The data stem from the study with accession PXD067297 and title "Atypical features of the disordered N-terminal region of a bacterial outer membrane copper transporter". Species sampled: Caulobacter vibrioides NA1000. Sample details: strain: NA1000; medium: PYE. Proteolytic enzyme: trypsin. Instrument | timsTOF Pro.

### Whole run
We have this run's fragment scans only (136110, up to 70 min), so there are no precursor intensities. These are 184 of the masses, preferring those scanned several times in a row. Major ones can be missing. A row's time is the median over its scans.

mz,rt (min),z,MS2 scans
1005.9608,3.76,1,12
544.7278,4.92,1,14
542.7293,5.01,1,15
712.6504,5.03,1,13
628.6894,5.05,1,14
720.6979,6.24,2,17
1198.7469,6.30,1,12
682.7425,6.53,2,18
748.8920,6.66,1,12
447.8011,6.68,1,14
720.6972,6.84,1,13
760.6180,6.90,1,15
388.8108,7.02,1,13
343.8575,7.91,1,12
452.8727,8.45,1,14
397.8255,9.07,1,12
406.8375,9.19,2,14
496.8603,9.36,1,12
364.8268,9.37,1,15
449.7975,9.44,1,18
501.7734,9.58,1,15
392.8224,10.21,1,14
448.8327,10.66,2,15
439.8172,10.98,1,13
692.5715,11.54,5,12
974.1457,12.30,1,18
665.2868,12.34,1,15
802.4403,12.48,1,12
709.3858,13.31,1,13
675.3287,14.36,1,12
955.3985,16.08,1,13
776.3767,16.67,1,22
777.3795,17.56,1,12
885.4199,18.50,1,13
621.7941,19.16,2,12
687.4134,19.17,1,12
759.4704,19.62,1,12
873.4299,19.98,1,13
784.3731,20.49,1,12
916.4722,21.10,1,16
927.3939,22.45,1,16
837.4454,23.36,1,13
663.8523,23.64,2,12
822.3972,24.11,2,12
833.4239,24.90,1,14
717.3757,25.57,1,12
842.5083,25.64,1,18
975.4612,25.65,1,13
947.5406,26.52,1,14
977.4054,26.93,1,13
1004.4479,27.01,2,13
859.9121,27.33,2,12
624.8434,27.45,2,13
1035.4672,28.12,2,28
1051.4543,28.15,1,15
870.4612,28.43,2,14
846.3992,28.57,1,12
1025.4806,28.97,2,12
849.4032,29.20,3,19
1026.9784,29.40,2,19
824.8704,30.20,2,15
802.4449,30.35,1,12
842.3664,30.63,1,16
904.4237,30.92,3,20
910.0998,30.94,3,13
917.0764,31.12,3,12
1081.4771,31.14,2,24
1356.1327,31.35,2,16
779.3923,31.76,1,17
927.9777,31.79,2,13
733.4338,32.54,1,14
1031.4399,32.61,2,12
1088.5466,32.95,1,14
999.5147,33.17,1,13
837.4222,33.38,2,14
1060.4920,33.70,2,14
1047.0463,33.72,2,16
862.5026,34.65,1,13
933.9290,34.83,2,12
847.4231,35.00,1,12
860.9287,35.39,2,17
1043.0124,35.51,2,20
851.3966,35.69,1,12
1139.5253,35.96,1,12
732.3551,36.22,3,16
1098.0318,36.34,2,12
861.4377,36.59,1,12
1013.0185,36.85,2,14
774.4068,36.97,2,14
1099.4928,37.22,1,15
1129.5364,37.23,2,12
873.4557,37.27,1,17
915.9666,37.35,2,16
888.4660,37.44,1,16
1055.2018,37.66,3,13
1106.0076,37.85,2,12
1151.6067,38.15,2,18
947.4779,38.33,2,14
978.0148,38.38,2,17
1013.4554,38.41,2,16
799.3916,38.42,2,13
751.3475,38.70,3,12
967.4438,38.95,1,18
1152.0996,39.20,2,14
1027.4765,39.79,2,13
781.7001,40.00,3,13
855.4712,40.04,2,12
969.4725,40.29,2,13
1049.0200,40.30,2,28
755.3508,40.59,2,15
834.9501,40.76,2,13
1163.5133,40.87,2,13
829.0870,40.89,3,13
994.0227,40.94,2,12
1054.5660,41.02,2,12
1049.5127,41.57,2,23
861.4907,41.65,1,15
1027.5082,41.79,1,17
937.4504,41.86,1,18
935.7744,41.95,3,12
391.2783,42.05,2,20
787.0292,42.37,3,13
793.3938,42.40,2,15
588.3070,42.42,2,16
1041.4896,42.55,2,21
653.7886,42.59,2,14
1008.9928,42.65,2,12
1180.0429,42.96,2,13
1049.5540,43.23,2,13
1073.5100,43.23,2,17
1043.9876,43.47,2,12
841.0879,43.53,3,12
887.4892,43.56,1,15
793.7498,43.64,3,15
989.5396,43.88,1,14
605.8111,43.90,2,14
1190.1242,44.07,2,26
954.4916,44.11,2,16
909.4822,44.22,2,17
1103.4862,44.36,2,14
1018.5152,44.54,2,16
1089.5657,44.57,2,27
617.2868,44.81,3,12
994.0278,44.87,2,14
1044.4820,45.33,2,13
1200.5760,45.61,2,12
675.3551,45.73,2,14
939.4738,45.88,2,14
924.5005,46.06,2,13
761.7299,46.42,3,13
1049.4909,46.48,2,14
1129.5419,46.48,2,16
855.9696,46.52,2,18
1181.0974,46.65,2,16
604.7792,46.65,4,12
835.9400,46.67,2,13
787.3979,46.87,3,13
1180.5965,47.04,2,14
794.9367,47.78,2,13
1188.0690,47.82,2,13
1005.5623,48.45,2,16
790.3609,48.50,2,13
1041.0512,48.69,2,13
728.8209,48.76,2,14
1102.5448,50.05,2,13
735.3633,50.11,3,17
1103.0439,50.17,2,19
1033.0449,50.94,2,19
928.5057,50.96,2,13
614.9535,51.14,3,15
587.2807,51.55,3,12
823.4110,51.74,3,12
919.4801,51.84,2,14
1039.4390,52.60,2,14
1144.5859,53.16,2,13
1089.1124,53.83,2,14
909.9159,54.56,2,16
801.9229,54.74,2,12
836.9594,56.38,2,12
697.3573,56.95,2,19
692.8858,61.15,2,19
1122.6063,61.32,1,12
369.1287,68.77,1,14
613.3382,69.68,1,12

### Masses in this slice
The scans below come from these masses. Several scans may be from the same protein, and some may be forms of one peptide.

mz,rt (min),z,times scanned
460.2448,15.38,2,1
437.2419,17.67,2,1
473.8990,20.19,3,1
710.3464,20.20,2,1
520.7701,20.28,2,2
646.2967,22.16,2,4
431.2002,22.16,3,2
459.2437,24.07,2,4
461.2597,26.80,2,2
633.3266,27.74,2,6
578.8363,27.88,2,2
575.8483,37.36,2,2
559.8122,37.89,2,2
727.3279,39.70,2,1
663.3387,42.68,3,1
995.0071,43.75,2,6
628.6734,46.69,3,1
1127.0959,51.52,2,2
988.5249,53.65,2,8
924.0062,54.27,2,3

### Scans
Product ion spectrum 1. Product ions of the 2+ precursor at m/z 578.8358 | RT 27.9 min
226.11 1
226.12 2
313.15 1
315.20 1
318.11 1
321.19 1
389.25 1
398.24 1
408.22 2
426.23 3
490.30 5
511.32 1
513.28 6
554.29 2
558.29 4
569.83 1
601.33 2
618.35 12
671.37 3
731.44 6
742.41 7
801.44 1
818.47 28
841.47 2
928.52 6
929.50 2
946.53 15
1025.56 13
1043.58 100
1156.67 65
Annotated peaks:
  389.25 y3
  490.30 y4
  618.35 y5
  731.44 y6
  818.47 y7
  946.53 y8
  1043.58 y9
  426.23 b4
  601.33 y5-NH3
  801.44 y7-NH3
  928.52 y8-H2O
  929.50 y8-NH3
  513.28 y9-H2O++
  321.19 b3-H2O
  408.22 b4-H2O
  398.24 a4
  569.83 prec-H2O++
  1156.67 prec
  226.12 int PQ
  554.29 int PQSIQ
Best candidate: IPQSIQTLTR
Estimated confidence: 99%
Protein: Ferrichrome-iron receptor (CCNA_01856, A0A0H3C999)

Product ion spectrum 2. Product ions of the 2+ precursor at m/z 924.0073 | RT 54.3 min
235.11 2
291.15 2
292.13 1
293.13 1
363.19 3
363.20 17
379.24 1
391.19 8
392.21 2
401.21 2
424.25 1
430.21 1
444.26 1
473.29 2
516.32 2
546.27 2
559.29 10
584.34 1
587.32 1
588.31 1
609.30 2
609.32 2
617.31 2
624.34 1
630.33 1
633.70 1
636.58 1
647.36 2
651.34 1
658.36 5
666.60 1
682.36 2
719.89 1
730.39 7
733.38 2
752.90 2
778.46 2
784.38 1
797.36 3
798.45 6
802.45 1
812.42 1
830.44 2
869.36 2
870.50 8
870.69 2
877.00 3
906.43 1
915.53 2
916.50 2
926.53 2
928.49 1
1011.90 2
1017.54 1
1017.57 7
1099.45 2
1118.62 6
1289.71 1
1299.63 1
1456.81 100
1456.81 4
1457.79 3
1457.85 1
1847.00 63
Annotated peaks:
  870.50 y8
  1017.57 y9
  1118.62 y10
  1456.81 y14
  235.11 b2
  292.13 b3
  391.19 b4
  559.29 b6
  830.44 b9
  798.45 y16-NH3++
  812.42 b9-H2O
  363.20 a4
  1847.00 prec
Best candidate: YAGVPAGLTFAPSLVIDR
Estimated confidence: 85%
Protein: Ferrichrome-iron receptor (CCNA_01856, A0A0H3C999)

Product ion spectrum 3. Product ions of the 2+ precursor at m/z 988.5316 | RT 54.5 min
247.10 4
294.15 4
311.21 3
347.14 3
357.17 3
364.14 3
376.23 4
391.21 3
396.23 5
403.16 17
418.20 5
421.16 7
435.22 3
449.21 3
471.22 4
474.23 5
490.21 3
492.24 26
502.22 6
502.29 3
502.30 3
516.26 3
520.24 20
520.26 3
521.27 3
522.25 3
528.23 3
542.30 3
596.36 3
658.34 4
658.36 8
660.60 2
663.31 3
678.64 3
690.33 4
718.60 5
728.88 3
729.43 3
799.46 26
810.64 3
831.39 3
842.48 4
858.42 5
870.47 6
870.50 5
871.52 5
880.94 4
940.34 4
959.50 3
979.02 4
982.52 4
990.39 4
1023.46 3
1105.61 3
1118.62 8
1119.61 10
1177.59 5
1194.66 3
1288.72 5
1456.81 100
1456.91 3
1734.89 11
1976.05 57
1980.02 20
Compared with scan 2, this peptide measures about 129.05 Da heavier. Recurring here: that scan's y8, y10 and y14. Moved by the same mass: scan 2's b3 to 421.16 (b4 here), b4 to 520.24 (b5 here), b9 to 959.50 (b10 here).
Annotated peaks:
  502.30 y4
  799.46 y7
  870.50 y8
  1118.62 y10
  1288.72 y12
  1456.81 y14
  842.48 y17++
  364.14 b3
  421.16 b4
  520.24 b5
  858.42 b9
  959.50 b10
  1177.59 b12
  403.16 b4-H2O
  502.22 b5-H2O
  492.24 a5
  1976.05 prec
Best candidate: EYAGVPAGLTFAPSLVIDR
Estimated confidence: 99%
Protein: Ferrichrome-iron receptor (CCNA_01856, A0A0H3C999)

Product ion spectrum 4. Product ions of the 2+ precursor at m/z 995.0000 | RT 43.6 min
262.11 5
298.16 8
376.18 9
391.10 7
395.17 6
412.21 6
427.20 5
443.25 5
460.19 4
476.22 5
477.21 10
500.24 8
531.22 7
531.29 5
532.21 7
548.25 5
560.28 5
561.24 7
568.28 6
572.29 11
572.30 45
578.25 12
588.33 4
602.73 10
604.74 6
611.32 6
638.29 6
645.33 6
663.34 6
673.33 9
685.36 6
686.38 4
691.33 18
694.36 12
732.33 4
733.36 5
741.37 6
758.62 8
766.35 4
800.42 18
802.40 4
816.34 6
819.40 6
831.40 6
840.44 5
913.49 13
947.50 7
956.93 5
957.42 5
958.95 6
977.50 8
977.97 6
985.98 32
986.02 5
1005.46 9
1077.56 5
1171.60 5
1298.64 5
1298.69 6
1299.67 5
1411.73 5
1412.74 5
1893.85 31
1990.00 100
Annotated peaks:
  376.18 y3
  572.30 y5
  800.42 y7
  913.49 y8
  1298.64 y13
  1411.73 y14
  477.21 b5
  578.25 b6
  691.33 b7
  819.40 b9
  1005.46 b11
  460.19 b5-NH3
  673.33 b7-H2O
  1171.60 b13-H2O
  663.34 a7
  985.98 prec-H2O++
  1412.74 y14 isotope
Best candidate: AGSFNTLGADAAIN[Deamidated]LPVNDK
Estimated confidence: 85%
Protein: Ferrichrome-iron receptor (CCNA_01856, A0A0H3C999)

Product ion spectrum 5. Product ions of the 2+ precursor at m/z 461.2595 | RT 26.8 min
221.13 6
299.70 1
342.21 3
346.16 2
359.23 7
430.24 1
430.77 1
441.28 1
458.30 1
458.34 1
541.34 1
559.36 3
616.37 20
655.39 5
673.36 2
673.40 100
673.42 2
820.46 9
Annotated peaks:
  359.23 y3
  458.30 y4
  559.36 y5
  616.37 y6
  673.40 y7
  820.46 y8
  342.21 y3-NH3
  441.28 y4-NH3
  541.34 y5-H2O
  655.39 y7-H2O
  221.13 a2
Best candidate: TFGGTVALR
Estimated confidence: 99%
Protein: Ferrichrome-iron receptor (CCNA_01856, A0A0H3C999)

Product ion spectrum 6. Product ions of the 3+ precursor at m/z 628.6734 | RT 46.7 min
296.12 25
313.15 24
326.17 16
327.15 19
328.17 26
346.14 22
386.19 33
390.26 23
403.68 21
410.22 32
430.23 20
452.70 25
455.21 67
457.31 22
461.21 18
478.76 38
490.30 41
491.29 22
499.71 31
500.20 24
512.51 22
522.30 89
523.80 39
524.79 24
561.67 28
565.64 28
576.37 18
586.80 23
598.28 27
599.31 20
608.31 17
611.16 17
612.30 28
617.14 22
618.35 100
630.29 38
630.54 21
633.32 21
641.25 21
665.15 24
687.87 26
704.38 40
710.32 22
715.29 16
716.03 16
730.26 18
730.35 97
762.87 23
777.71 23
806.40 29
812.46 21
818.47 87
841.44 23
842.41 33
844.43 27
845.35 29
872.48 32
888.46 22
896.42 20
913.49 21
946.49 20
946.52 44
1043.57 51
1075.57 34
Compared with scan 1, this peptide measures about 727.34 Da heavier. Shared peaks include that scan's y4, y5, y7, y8 and y9.
Annotated peaks:
  490.30 y4
  618.35 y5
  818.47 y7
  946.52 y8
  1043.57 y9
  522.30 y9++
  599.31 b6
  841.44 b8
  326.17 int PVE
  430.23 int SIQT
Best candidate: TATPVEEIPQSIQTLTR
Estimated confidence: 90%
Protein: Ferrichrome-iron receptor (CCNA_01856, A0A0H3C999)

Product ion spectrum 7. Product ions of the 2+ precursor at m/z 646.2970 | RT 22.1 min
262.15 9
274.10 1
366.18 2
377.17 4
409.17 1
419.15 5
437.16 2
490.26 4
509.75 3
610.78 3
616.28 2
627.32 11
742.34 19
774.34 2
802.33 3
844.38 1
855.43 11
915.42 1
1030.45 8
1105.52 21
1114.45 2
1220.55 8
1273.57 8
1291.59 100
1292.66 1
Annotated peaks:
  262.15 y2
  377.17 y3
  490.26 y4
  627.32 y5
  742.34 y6
  855.43 y7
  509.75 y8++
  1105.52 y9
  1220.55 y10
  610.78 y10++
  274.10 b3
  437.16 b4
  802.33 b7
  915.42 b8
  1030.45 b9
  419.15 b4-H2O
  409.17 a4
  774.34 a7
  1291.59 prec
  366.18 int IDH
Best candidate: ADSYIDHIDSR
Estimated confidence: 99%
Protein: Ferrichrome-iron receptor (CCNA_01856, A0A0H3C999)

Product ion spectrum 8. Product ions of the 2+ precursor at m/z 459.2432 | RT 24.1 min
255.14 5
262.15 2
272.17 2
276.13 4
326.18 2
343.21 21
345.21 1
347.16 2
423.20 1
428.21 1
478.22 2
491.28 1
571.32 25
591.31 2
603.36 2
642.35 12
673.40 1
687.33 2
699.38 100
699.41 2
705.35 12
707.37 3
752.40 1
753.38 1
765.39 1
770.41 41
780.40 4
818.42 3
Annotated peaks:
  272.17 y2
  343.21 y3
  571.32 y5
  642.35 y6
  699.38 y7
  770.41 y8
  276.13 b3
  347.16 b4
  255.14 y2-NH3
  326.18 y3-NH3
  752.40 y8-H2O
  753.38 y8-NH3
Best candidate: FAGALDAPR
Estimated confidence: 99%
Protein: Ferrichrome-iron receptor (CCNA_01856, A0A0H3C999)

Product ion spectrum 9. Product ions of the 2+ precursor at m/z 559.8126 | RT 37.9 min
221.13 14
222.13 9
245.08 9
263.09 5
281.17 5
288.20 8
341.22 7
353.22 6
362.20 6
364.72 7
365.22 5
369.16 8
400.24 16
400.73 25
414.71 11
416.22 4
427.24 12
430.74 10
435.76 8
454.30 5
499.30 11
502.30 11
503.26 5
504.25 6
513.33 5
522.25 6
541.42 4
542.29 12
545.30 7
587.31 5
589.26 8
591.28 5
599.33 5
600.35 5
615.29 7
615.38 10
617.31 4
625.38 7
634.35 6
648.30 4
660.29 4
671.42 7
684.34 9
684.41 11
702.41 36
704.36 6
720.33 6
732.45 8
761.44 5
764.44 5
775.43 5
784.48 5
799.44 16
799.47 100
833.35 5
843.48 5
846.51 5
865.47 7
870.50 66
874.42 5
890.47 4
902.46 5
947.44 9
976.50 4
Against scan 3, the neutral mass is about 857.44 Da lighter. The peaks in common include that scan's y4, y7 and y8.
Annotated peaks:
  502.30 y4
  615.38 y5
  702.41 y6
  799.47 y7
  400.24 y7++
  870.50 y8
  435.76 y8++
  504.25 b5
  684.41 y6-H2O
  427.24 y8-NH3++
  599.33 b6-H2O
  221.13 a2
Best candidate: TFAPSLVIDR
Estimated confidence: 99%
Protein: Ferrichrome-iron receptor (CCNA_01856, A0A0H3C999)

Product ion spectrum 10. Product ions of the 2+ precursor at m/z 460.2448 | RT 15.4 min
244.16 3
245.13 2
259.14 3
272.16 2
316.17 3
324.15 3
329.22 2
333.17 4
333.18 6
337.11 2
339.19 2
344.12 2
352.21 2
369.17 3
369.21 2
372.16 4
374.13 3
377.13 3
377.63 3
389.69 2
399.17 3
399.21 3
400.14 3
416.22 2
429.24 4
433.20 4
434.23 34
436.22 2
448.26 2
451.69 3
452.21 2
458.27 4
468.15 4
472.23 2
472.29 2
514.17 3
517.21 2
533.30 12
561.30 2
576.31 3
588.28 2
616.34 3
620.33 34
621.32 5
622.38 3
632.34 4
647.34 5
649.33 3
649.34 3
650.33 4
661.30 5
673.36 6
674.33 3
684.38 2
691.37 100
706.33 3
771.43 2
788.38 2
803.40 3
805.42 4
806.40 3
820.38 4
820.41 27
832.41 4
Annotated peaks:
  333.18 y3
  434.23 y4
  533.30 y5
  620.33 y6
  691.37 y7
  820.41 y8
  245.13 y2-NH3
  416.22 y4-H2O
  673.36 y7-H2O
  369.17 b4-H2O
  272.16 a3
Best candidate: VEASVTASR
Estimated confidence: 99%
Protein: Ferrichrome-iron receptor (CCNA_01856, A0A0H3C999)

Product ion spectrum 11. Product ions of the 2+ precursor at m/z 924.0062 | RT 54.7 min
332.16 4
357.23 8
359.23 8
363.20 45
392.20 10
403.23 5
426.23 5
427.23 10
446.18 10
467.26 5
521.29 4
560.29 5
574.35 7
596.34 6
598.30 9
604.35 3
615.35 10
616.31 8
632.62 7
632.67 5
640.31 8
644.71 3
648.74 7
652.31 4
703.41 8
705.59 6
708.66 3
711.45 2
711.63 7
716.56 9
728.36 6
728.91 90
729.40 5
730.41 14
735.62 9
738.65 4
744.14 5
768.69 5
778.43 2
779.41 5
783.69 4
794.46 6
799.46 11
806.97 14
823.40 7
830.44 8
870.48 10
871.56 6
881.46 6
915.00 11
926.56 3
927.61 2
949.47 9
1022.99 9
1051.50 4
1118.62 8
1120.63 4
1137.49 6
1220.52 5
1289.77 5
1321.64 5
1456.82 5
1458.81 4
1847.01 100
The same precursor as scan 2 and at about the same time. Shared peaks include that scan's b9, y10 and y14.
Annotated peaks:
  403.23 y3
  799.46 y7
  1118.62 y10
  1456.82 y14
  728.91 y14++
  806.97 y16++
  616.31 b7
  729.40 b8
  830.44 b9
  598.30 b7-H2O
  915.00 prec-H2O++
  1847.01 prec
Best candidate: YAGVPAGLTFAPSLVIDR
Estimated confidence: 55%
Protein: Ferrichrome-iron receptor (CCNA_01856, A0A0H3C999), if the peptide is right

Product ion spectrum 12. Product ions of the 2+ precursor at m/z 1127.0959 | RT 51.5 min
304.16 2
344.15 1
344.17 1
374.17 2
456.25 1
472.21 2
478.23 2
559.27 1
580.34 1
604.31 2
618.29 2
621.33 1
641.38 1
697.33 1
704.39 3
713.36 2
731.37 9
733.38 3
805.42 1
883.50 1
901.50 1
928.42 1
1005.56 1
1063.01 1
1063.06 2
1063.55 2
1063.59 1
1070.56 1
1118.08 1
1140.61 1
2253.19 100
Annotated peaks:
  304.16 y2
  901.50 y8
  1063.06 y20++
  618.29 b6
  731.37 b7
  1140.61 b12
  883.50 y8-H2O
  472.21 b5-H2O
  713.36 b7-H2O
  1118.08 prec-H2O++
  2253.19 prec
Best candidate: GAPTYQLPAGIADPATLVNVER
Estimated confidence: 90%
Protein: Ferrichrome-iron receptor (CCNA_01856, A0A0H3C999)

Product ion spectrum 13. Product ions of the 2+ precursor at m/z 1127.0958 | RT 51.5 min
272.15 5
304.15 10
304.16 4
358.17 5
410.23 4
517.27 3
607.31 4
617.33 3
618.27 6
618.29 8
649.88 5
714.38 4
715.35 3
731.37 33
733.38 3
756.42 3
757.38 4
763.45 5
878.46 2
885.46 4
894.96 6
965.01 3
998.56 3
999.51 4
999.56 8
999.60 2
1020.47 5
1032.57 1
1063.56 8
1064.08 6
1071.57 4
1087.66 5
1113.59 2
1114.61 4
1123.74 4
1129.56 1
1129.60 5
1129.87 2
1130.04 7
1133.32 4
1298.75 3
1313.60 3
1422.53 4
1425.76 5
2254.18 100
Same precursor as scan 12 and at about the same time. Recurring here: scan 12's b6, b7 and y2.
Annotated peaks:
  304.16 y2
  517.27 y4
  998.56 y9
  1113.59 y10
  1425.76 y14
  618.29 b6
  731.37 b7
Best candidate: GAPTYQLPAGIADPATLVNVER
Estimated confidence: 85%
Protein: Ferrichrome-iron receptor (CCNA_01856, A0A0H3C999)

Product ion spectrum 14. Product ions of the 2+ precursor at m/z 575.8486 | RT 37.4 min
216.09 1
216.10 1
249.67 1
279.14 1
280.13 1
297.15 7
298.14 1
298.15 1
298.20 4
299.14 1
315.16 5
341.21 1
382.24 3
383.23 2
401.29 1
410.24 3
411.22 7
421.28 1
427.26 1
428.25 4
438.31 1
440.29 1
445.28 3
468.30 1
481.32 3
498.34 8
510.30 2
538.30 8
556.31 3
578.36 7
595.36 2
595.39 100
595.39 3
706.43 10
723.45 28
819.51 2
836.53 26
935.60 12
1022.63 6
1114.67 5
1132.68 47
Annotated peaks:
  401.29 y3
  498.34 y4
  595.39 y5
  298.20 y5++
  723.45 y6
  836.53 y7
  935.60 y8
  468.30 y8++
  1022.63 y9
  216.10 b2
  315.16 b3
  428.25 b4
  556.31 b5
  481.32 y4-NH3
  578.36 y5-NH3
  706.43 y6-NH3
  819.51 y7-NH3
  297.15 b3-H2O
  298.14 b3-NH3
  410.24 b4-H2O
  411.22 b4-NH3
  538.30 b5-H2O
  421.28 int PPLI
Best candidate: QSVLQPPLIR
Estimated confidence: 99%
Protein: Ferrichrome-iron receptor (CCNA_01856, A0A0H3C999)

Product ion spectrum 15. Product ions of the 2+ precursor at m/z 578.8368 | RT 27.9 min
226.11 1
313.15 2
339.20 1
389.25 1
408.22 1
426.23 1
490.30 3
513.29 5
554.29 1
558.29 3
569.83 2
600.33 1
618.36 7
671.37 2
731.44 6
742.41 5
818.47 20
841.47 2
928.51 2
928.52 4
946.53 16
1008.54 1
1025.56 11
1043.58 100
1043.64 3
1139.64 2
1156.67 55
Same precursor as scan 1 and at about the same time. Shared peaks include scan 1's b4, y3, y4, y5, y6, y7, y8 and y9.
Annotated peaks:
  389.25 y3
  490.30 y4
  618.36 y5
  731.44 y6
  818.47 y7
  946.53 y8
  1043.58 y9
  339.20 b3
  426.23 b4
  928.52 y8-H2O
  1025.56 y9-H2O
  513.29 y9-H2O++
  408.22 b4-H2O
  569.83 prec-H2O++
  1156.67 prec
  313.15 int PQS
  554.29 int PQSIQ
Best candidate: IPQSIQTLTR
Estimated confidence: 99%
Protein: Ferrichrome-iron receptor (CCNA_01856, A0A0H3C999)

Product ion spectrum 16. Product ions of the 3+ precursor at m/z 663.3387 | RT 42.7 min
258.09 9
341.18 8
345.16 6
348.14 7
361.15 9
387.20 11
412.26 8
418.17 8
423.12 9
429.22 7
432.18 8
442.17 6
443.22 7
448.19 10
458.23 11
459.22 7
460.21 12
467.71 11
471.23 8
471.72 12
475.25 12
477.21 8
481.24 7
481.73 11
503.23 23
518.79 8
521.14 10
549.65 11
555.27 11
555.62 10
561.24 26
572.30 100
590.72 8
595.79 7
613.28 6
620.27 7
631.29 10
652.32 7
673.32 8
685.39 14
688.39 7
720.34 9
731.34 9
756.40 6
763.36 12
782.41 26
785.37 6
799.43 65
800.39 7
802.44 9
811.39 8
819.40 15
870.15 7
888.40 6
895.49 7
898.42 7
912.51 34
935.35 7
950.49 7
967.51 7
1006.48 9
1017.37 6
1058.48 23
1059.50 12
Compared with scan 4, the neutral mass is about 0.99 Da lighter. Shared peaks include that scan's b5, b9 and y5. Shifted by that mass: that scan's y7 to 799.43, y8 to 912.51.
Annotated peaks:
  475.25 y4
  572.30 y5
  685.39 y6
  799.43 y7
  912.51 y8
  756.40 y15++
  477.21 b5
  819.40 b9
  458.23 y4-NH3
  555.27 y5-NH3
  782.41 y7-NH3
  895.49 y8-NH3
  518.79 y10-H2O++
  345.16 b4-H2O
  561.24 b6-NH3
  673.32 b7-H2O
  1058.48 b12-H2O
Best candidate: AGSFNTLGADAAINLPVNDK
Estimated confidence: 90%
Protein: Ferrichrome-iron receptor (CCNA_01856, A0A0H3C999)

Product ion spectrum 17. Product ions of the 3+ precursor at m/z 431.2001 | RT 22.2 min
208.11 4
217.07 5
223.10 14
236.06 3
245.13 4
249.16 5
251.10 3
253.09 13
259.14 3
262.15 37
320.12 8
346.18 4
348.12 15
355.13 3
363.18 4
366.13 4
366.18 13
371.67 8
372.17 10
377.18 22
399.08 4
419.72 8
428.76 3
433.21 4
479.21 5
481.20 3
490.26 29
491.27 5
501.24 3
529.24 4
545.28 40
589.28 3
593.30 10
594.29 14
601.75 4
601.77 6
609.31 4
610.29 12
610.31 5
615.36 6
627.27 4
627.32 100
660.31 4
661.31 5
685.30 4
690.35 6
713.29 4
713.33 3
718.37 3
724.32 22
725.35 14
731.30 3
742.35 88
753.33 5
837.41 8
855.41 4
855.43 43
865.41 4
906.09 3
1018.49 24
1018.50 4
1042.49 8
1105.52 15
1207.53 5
Same neutral mass as scan 7, at another charge and at about the same time. The peaks in common include scan 7's y2, y3, y4, y5, y6, y7 and y9.
Annotated peaks:
  262.15 y2
  377.18 y3
  490.26 y4
  627.32 y5
  742.35 y6
  371.67 y6++
  855.43 y7
  1018.49 y8
  1105.52 y9
  245.13 y2-NH3
  609.31 y5-H2O
  610.29 y5-NH3
  724.32 y6-H2O
  837.41 y7-H2O
  501.24 y8-NH3++
  601.77 y10-H2O++
  253.09 int DH
  348.12 int DSY-H2O
  366.13 int DSY
  366.18 int IDH
  479.21 int DSYI
  481.20 int DHID
  529.24 int YIDH
Best candidate: ADSYIDHIDSR
Estimated confidence: 99%
Protein: Ferrichrome-iron receptor (CCNA_01856, A0A0H3C999)

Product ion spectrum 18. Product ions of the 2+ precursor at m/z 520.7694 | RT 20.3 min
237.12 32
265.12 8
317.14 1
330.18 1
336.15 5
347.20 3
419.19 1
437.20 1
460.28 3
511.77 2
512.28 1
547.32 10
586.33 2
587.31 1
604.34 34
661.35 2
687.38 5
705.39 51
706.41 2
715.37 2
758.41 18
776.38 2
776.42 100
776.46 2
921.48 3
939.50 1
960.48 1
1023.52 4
Annotated peaks:
  347.20 y3
  460.28 y4
  547.32 y5
  604.34 y6
  705.39 y7
  776.42 y8
  939.50 y9
  265.12 b2
  336.15 b3
  437.20 b4
  330.18 y3-NH3
  586.33 y6-H2O
  587.31 y6-NH3
  687.38 y7-H2O
  758.41 y8-H2O
  921.48 y9-H2O
  419.19 b4-H2O
  237.12 a2
  511.77 prec-H2O++
Best candidate: TYATGSLTAR
Estimated confidence: 99%
Protein: Ferrichrome-iron receptor (CCNA_01856, A0A0H3C999)

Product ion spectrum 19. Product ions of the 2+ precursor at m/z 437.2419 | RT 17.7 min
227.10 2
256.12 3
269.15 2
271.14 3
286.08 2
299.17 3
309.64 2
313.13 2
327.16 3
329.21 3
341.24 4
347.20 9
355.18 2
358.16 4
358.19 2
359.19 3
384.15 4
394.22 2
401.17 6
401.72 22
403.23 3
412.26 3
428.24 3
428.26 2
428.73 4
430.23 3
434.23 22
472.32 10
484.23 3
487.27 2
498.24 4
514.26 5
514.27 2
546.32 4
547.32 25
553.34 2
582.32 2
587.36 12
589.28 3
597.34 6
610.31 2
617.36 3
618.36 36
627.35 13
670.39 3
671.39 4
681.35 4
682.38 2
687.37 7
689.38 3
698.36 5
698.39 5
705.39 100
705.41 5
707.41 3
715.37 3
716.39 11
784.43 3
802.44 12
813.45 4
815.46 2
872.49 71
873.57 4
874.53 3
Annotated peaks:
  347.20 y3
  434.23 y4
  547.32 y5
  618.36 y6
  705.39 y7
  802.44 y8
  401.72 y8++
  687.37 y7-H2O
  784.43 y8-H2O
  681.35 b8-H2O
  428.24 prec-H2O++
  428.73 prec-NH3++
  359.19 int SALS
Best candidate: APSALSATR
Estimated confidence: 99%
Protein: Ferrichrome-iron receptor (CCNA_01856, A0A0H3C999)

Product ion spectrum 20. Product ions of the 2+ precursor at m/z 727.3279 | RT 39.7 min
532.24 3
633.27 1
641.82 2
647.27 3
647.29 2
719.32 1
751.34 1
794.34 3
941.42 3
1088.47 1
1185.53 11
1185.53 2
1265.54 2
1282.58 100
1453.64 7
Annotated peaks:
  532.24 y4
  647.27 y5
  794.34 y6
  941.42 y7
  1088.47 y8
  1185.53 y9
  1282.58 y10
  1265.54 y10-NH3
  633.27 y10-NH3++
  1453.64 prec
  751.34 int PPFFFD
Best candidate: GNPPFFFDQNDR
Estimated confidence: 99%
Protein: Ferrichrome-iron receptor (CCNA_01856, A0A0H3C999)

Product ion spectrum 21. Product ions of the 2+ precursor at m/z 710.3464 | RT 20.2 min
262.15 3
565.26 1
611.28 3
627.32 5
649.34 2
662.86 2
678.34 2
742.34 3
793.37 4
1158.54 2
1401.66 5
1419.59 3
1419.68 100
Compared with scan 7, the neutral mass is about 128.10 Da heavier. Shared peaks include scan 7's y2, y5 and y6. Moved by the same mass: scan 7's b4 to 565.26 (b5 here), b9 to 1158.54 (b10 here).
Annotated peaks:
  262.15 y2
  627.32 y5
  742.34 y6
  565.26 b5
  678.34 b6
  793.37 b7
  1158.54 b10
  1419.68 prec
Best candidate: KADSYIDHIDSR
Estimated confidence: 90%
Protein: Ferrichrome-iron receptor (CCNA_01856, A0A0H3C999)

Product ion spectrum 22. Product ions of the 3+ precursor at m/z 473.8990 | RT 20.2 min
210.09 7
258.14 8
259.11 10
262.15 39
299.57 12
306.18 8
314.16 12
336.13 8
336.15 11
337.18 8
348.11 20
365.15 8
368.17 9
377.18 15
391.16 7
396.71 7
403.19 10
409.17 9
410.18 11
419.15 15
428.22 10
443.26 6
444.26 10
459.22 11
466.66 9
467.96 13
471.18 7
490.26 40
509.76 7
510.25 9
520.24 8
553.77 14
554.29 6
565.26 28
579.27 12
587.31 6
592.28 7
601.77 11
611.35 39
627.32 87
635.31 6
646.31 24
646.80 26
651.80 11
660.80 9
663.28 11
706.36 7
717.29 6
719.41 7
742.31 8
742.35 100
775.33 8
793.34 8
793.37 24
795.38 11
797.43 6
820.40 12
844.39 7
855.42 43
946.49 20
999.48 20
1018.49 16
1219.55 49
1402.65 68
The same neutral mass as scan 21, at another charge and at about the same time. Recurring here: that scan's b5, b7, y2, y5 and y6.
Annotated peaks:
  262.15 y2
  377.18 y3
  490.26 y4
  627.32 y5
  314.16 y5++
  742.35 y6
  855.42 y7
  428.22 y7++
  1018.49 y8
  509.76 y8++
  646.31 y11++
  565.26 b5
  793.37 b7
  601.77 y10-H2O++
  510.25 y8++ isotope
Best candidate: KADSYIDHIDSR
Estimated confidence: 99%
Protein: Ferrichrome-iron receptor (CCNA_01856, A0A0H3C999)

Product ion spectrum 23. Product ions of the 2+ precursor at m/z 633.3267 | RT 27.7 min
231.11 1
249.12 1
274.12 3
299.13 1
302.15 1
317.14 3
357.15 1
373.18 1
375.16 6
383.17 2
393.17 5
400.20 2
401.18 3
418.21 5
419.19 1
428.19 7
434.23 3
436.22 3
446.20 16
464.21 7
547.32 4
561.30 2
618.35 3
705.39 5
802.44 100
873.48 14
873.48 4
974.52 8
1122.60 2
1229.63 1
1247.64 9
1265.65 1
Compared with scan 19, this peptide measures about 392.17 Da heavier. Recurring here: that scan's y4, y5, y6, y7 and y8.
Annotated peaks:
  434.23 y4
  547.32 y5
  618.35 y6
  705.39 y7
  802.44 y8
  873.48 y9
  974.52 y10
  561.30 y11++
  393.17 b4
  464.21 b5
  274.12 b3-H2O
  375.16 b4-H2O
  446.20 b5-H2O
  436.22 a5
  1265.65 prec
  249.12 int FT
Best candidate: GSFTAPSALSATR
Estimated confidence: 99%
Protein: Ferrichrome-iron receptor (CCNA_01856, A0A0H3C999)

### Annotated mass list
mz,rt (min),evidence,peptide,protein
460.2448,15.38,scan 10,VEASVTASR,Ferrichrome-iron receptor (A0A0H3C999)
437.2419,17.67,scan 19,APSALSATR,Ferrichrome-iron receptor (A0A0H3C999)
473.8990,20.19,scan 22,KADSYIDHIDSR,Ferrichrome-iron receptor (A0A0H3C999)
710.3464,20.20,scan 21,KADSYIDHIDSR,Ferrichrome-iron receptor (A0A0H3C999)
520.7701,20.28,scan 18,TYATGSLTAR,Ferrichrome-iron receptor (A0A0H3C999)
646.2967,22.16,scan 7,ADSYIDHIDSR,Ferrichrome-iron receptor (A0A0H3C999)
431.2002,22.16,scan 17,ADSYIDHIDSR,Ferrichrome-iron receptor (A0A0H3C999)
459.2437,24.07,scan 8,FAGALDAPR,Ferrichrome-iron receptor (A0A0H3C999)
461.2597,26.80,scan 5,TFGGTVALR,Ferrichrome-iron receptor (A0A0H3C999)
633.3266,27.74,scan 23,GSFTAPSALSATR,Ferrichrome-iron receptor (A0A0H3C999)
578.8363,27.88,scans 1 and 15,IPQSIQTLTR,Ferrichrome-iron receptor (A0A0H3C999)
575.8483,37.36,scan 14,QSVLQPPLIR,Ferrichrome-iron receptor (A0A0H3C999)
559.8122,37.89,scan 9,TFAPSLVIDR,Ferrichrome-iron receptor (A0A0H3C999)
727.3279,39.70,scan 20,GNPPFFFDQNDR,Ferrichrome-iron receptor (A0A0H3C999)
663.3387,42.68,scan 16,AGSFNTLGADAAINLPVNDK,Ferrichrome-iron receptor (A0A0H3C999)
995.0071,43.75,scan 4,AGSFNTLGADAAIN[Deamidated]LPVNDK,Ferrichrome-iron receptor (A0A0H3C999)
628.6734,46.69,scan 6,TATPVEEIPQSIQTLTR,Ferrichrome-iron receptor (A0A0H3C999)
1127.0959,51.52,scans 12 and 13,GAPTYQLPAGIADPATLVNVER,Ferrichrome-iron receptor (A0A0H3C999)
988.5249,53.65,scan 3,EYAGVPAGLTFAPSLVIDR,Ferrichrome-iron receptor (A0A0H3C999)
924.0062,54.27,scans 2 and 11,YAGVPAGLTFAPSLVIDR,Ferrichrome-iron receptor (A0A0H3C999)

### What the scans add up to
- Scans 1, 2, 3, 4, 5, 6, 7, 8, 9, 10, 12, 13, 14, 15, 16, 17, 18, 19, 20, 21, 22 and 23: 17 peptides of Ferrichrome-iron receptor (CCNA_01856, A0A0H3C999). These scans cover residues 79-108, 136-145, 155-176, 210-238, 249-260, 291-309, 312-320, 340-348, 383-392 and 439-450 of its 732 residues. Scan 11 may belong here too.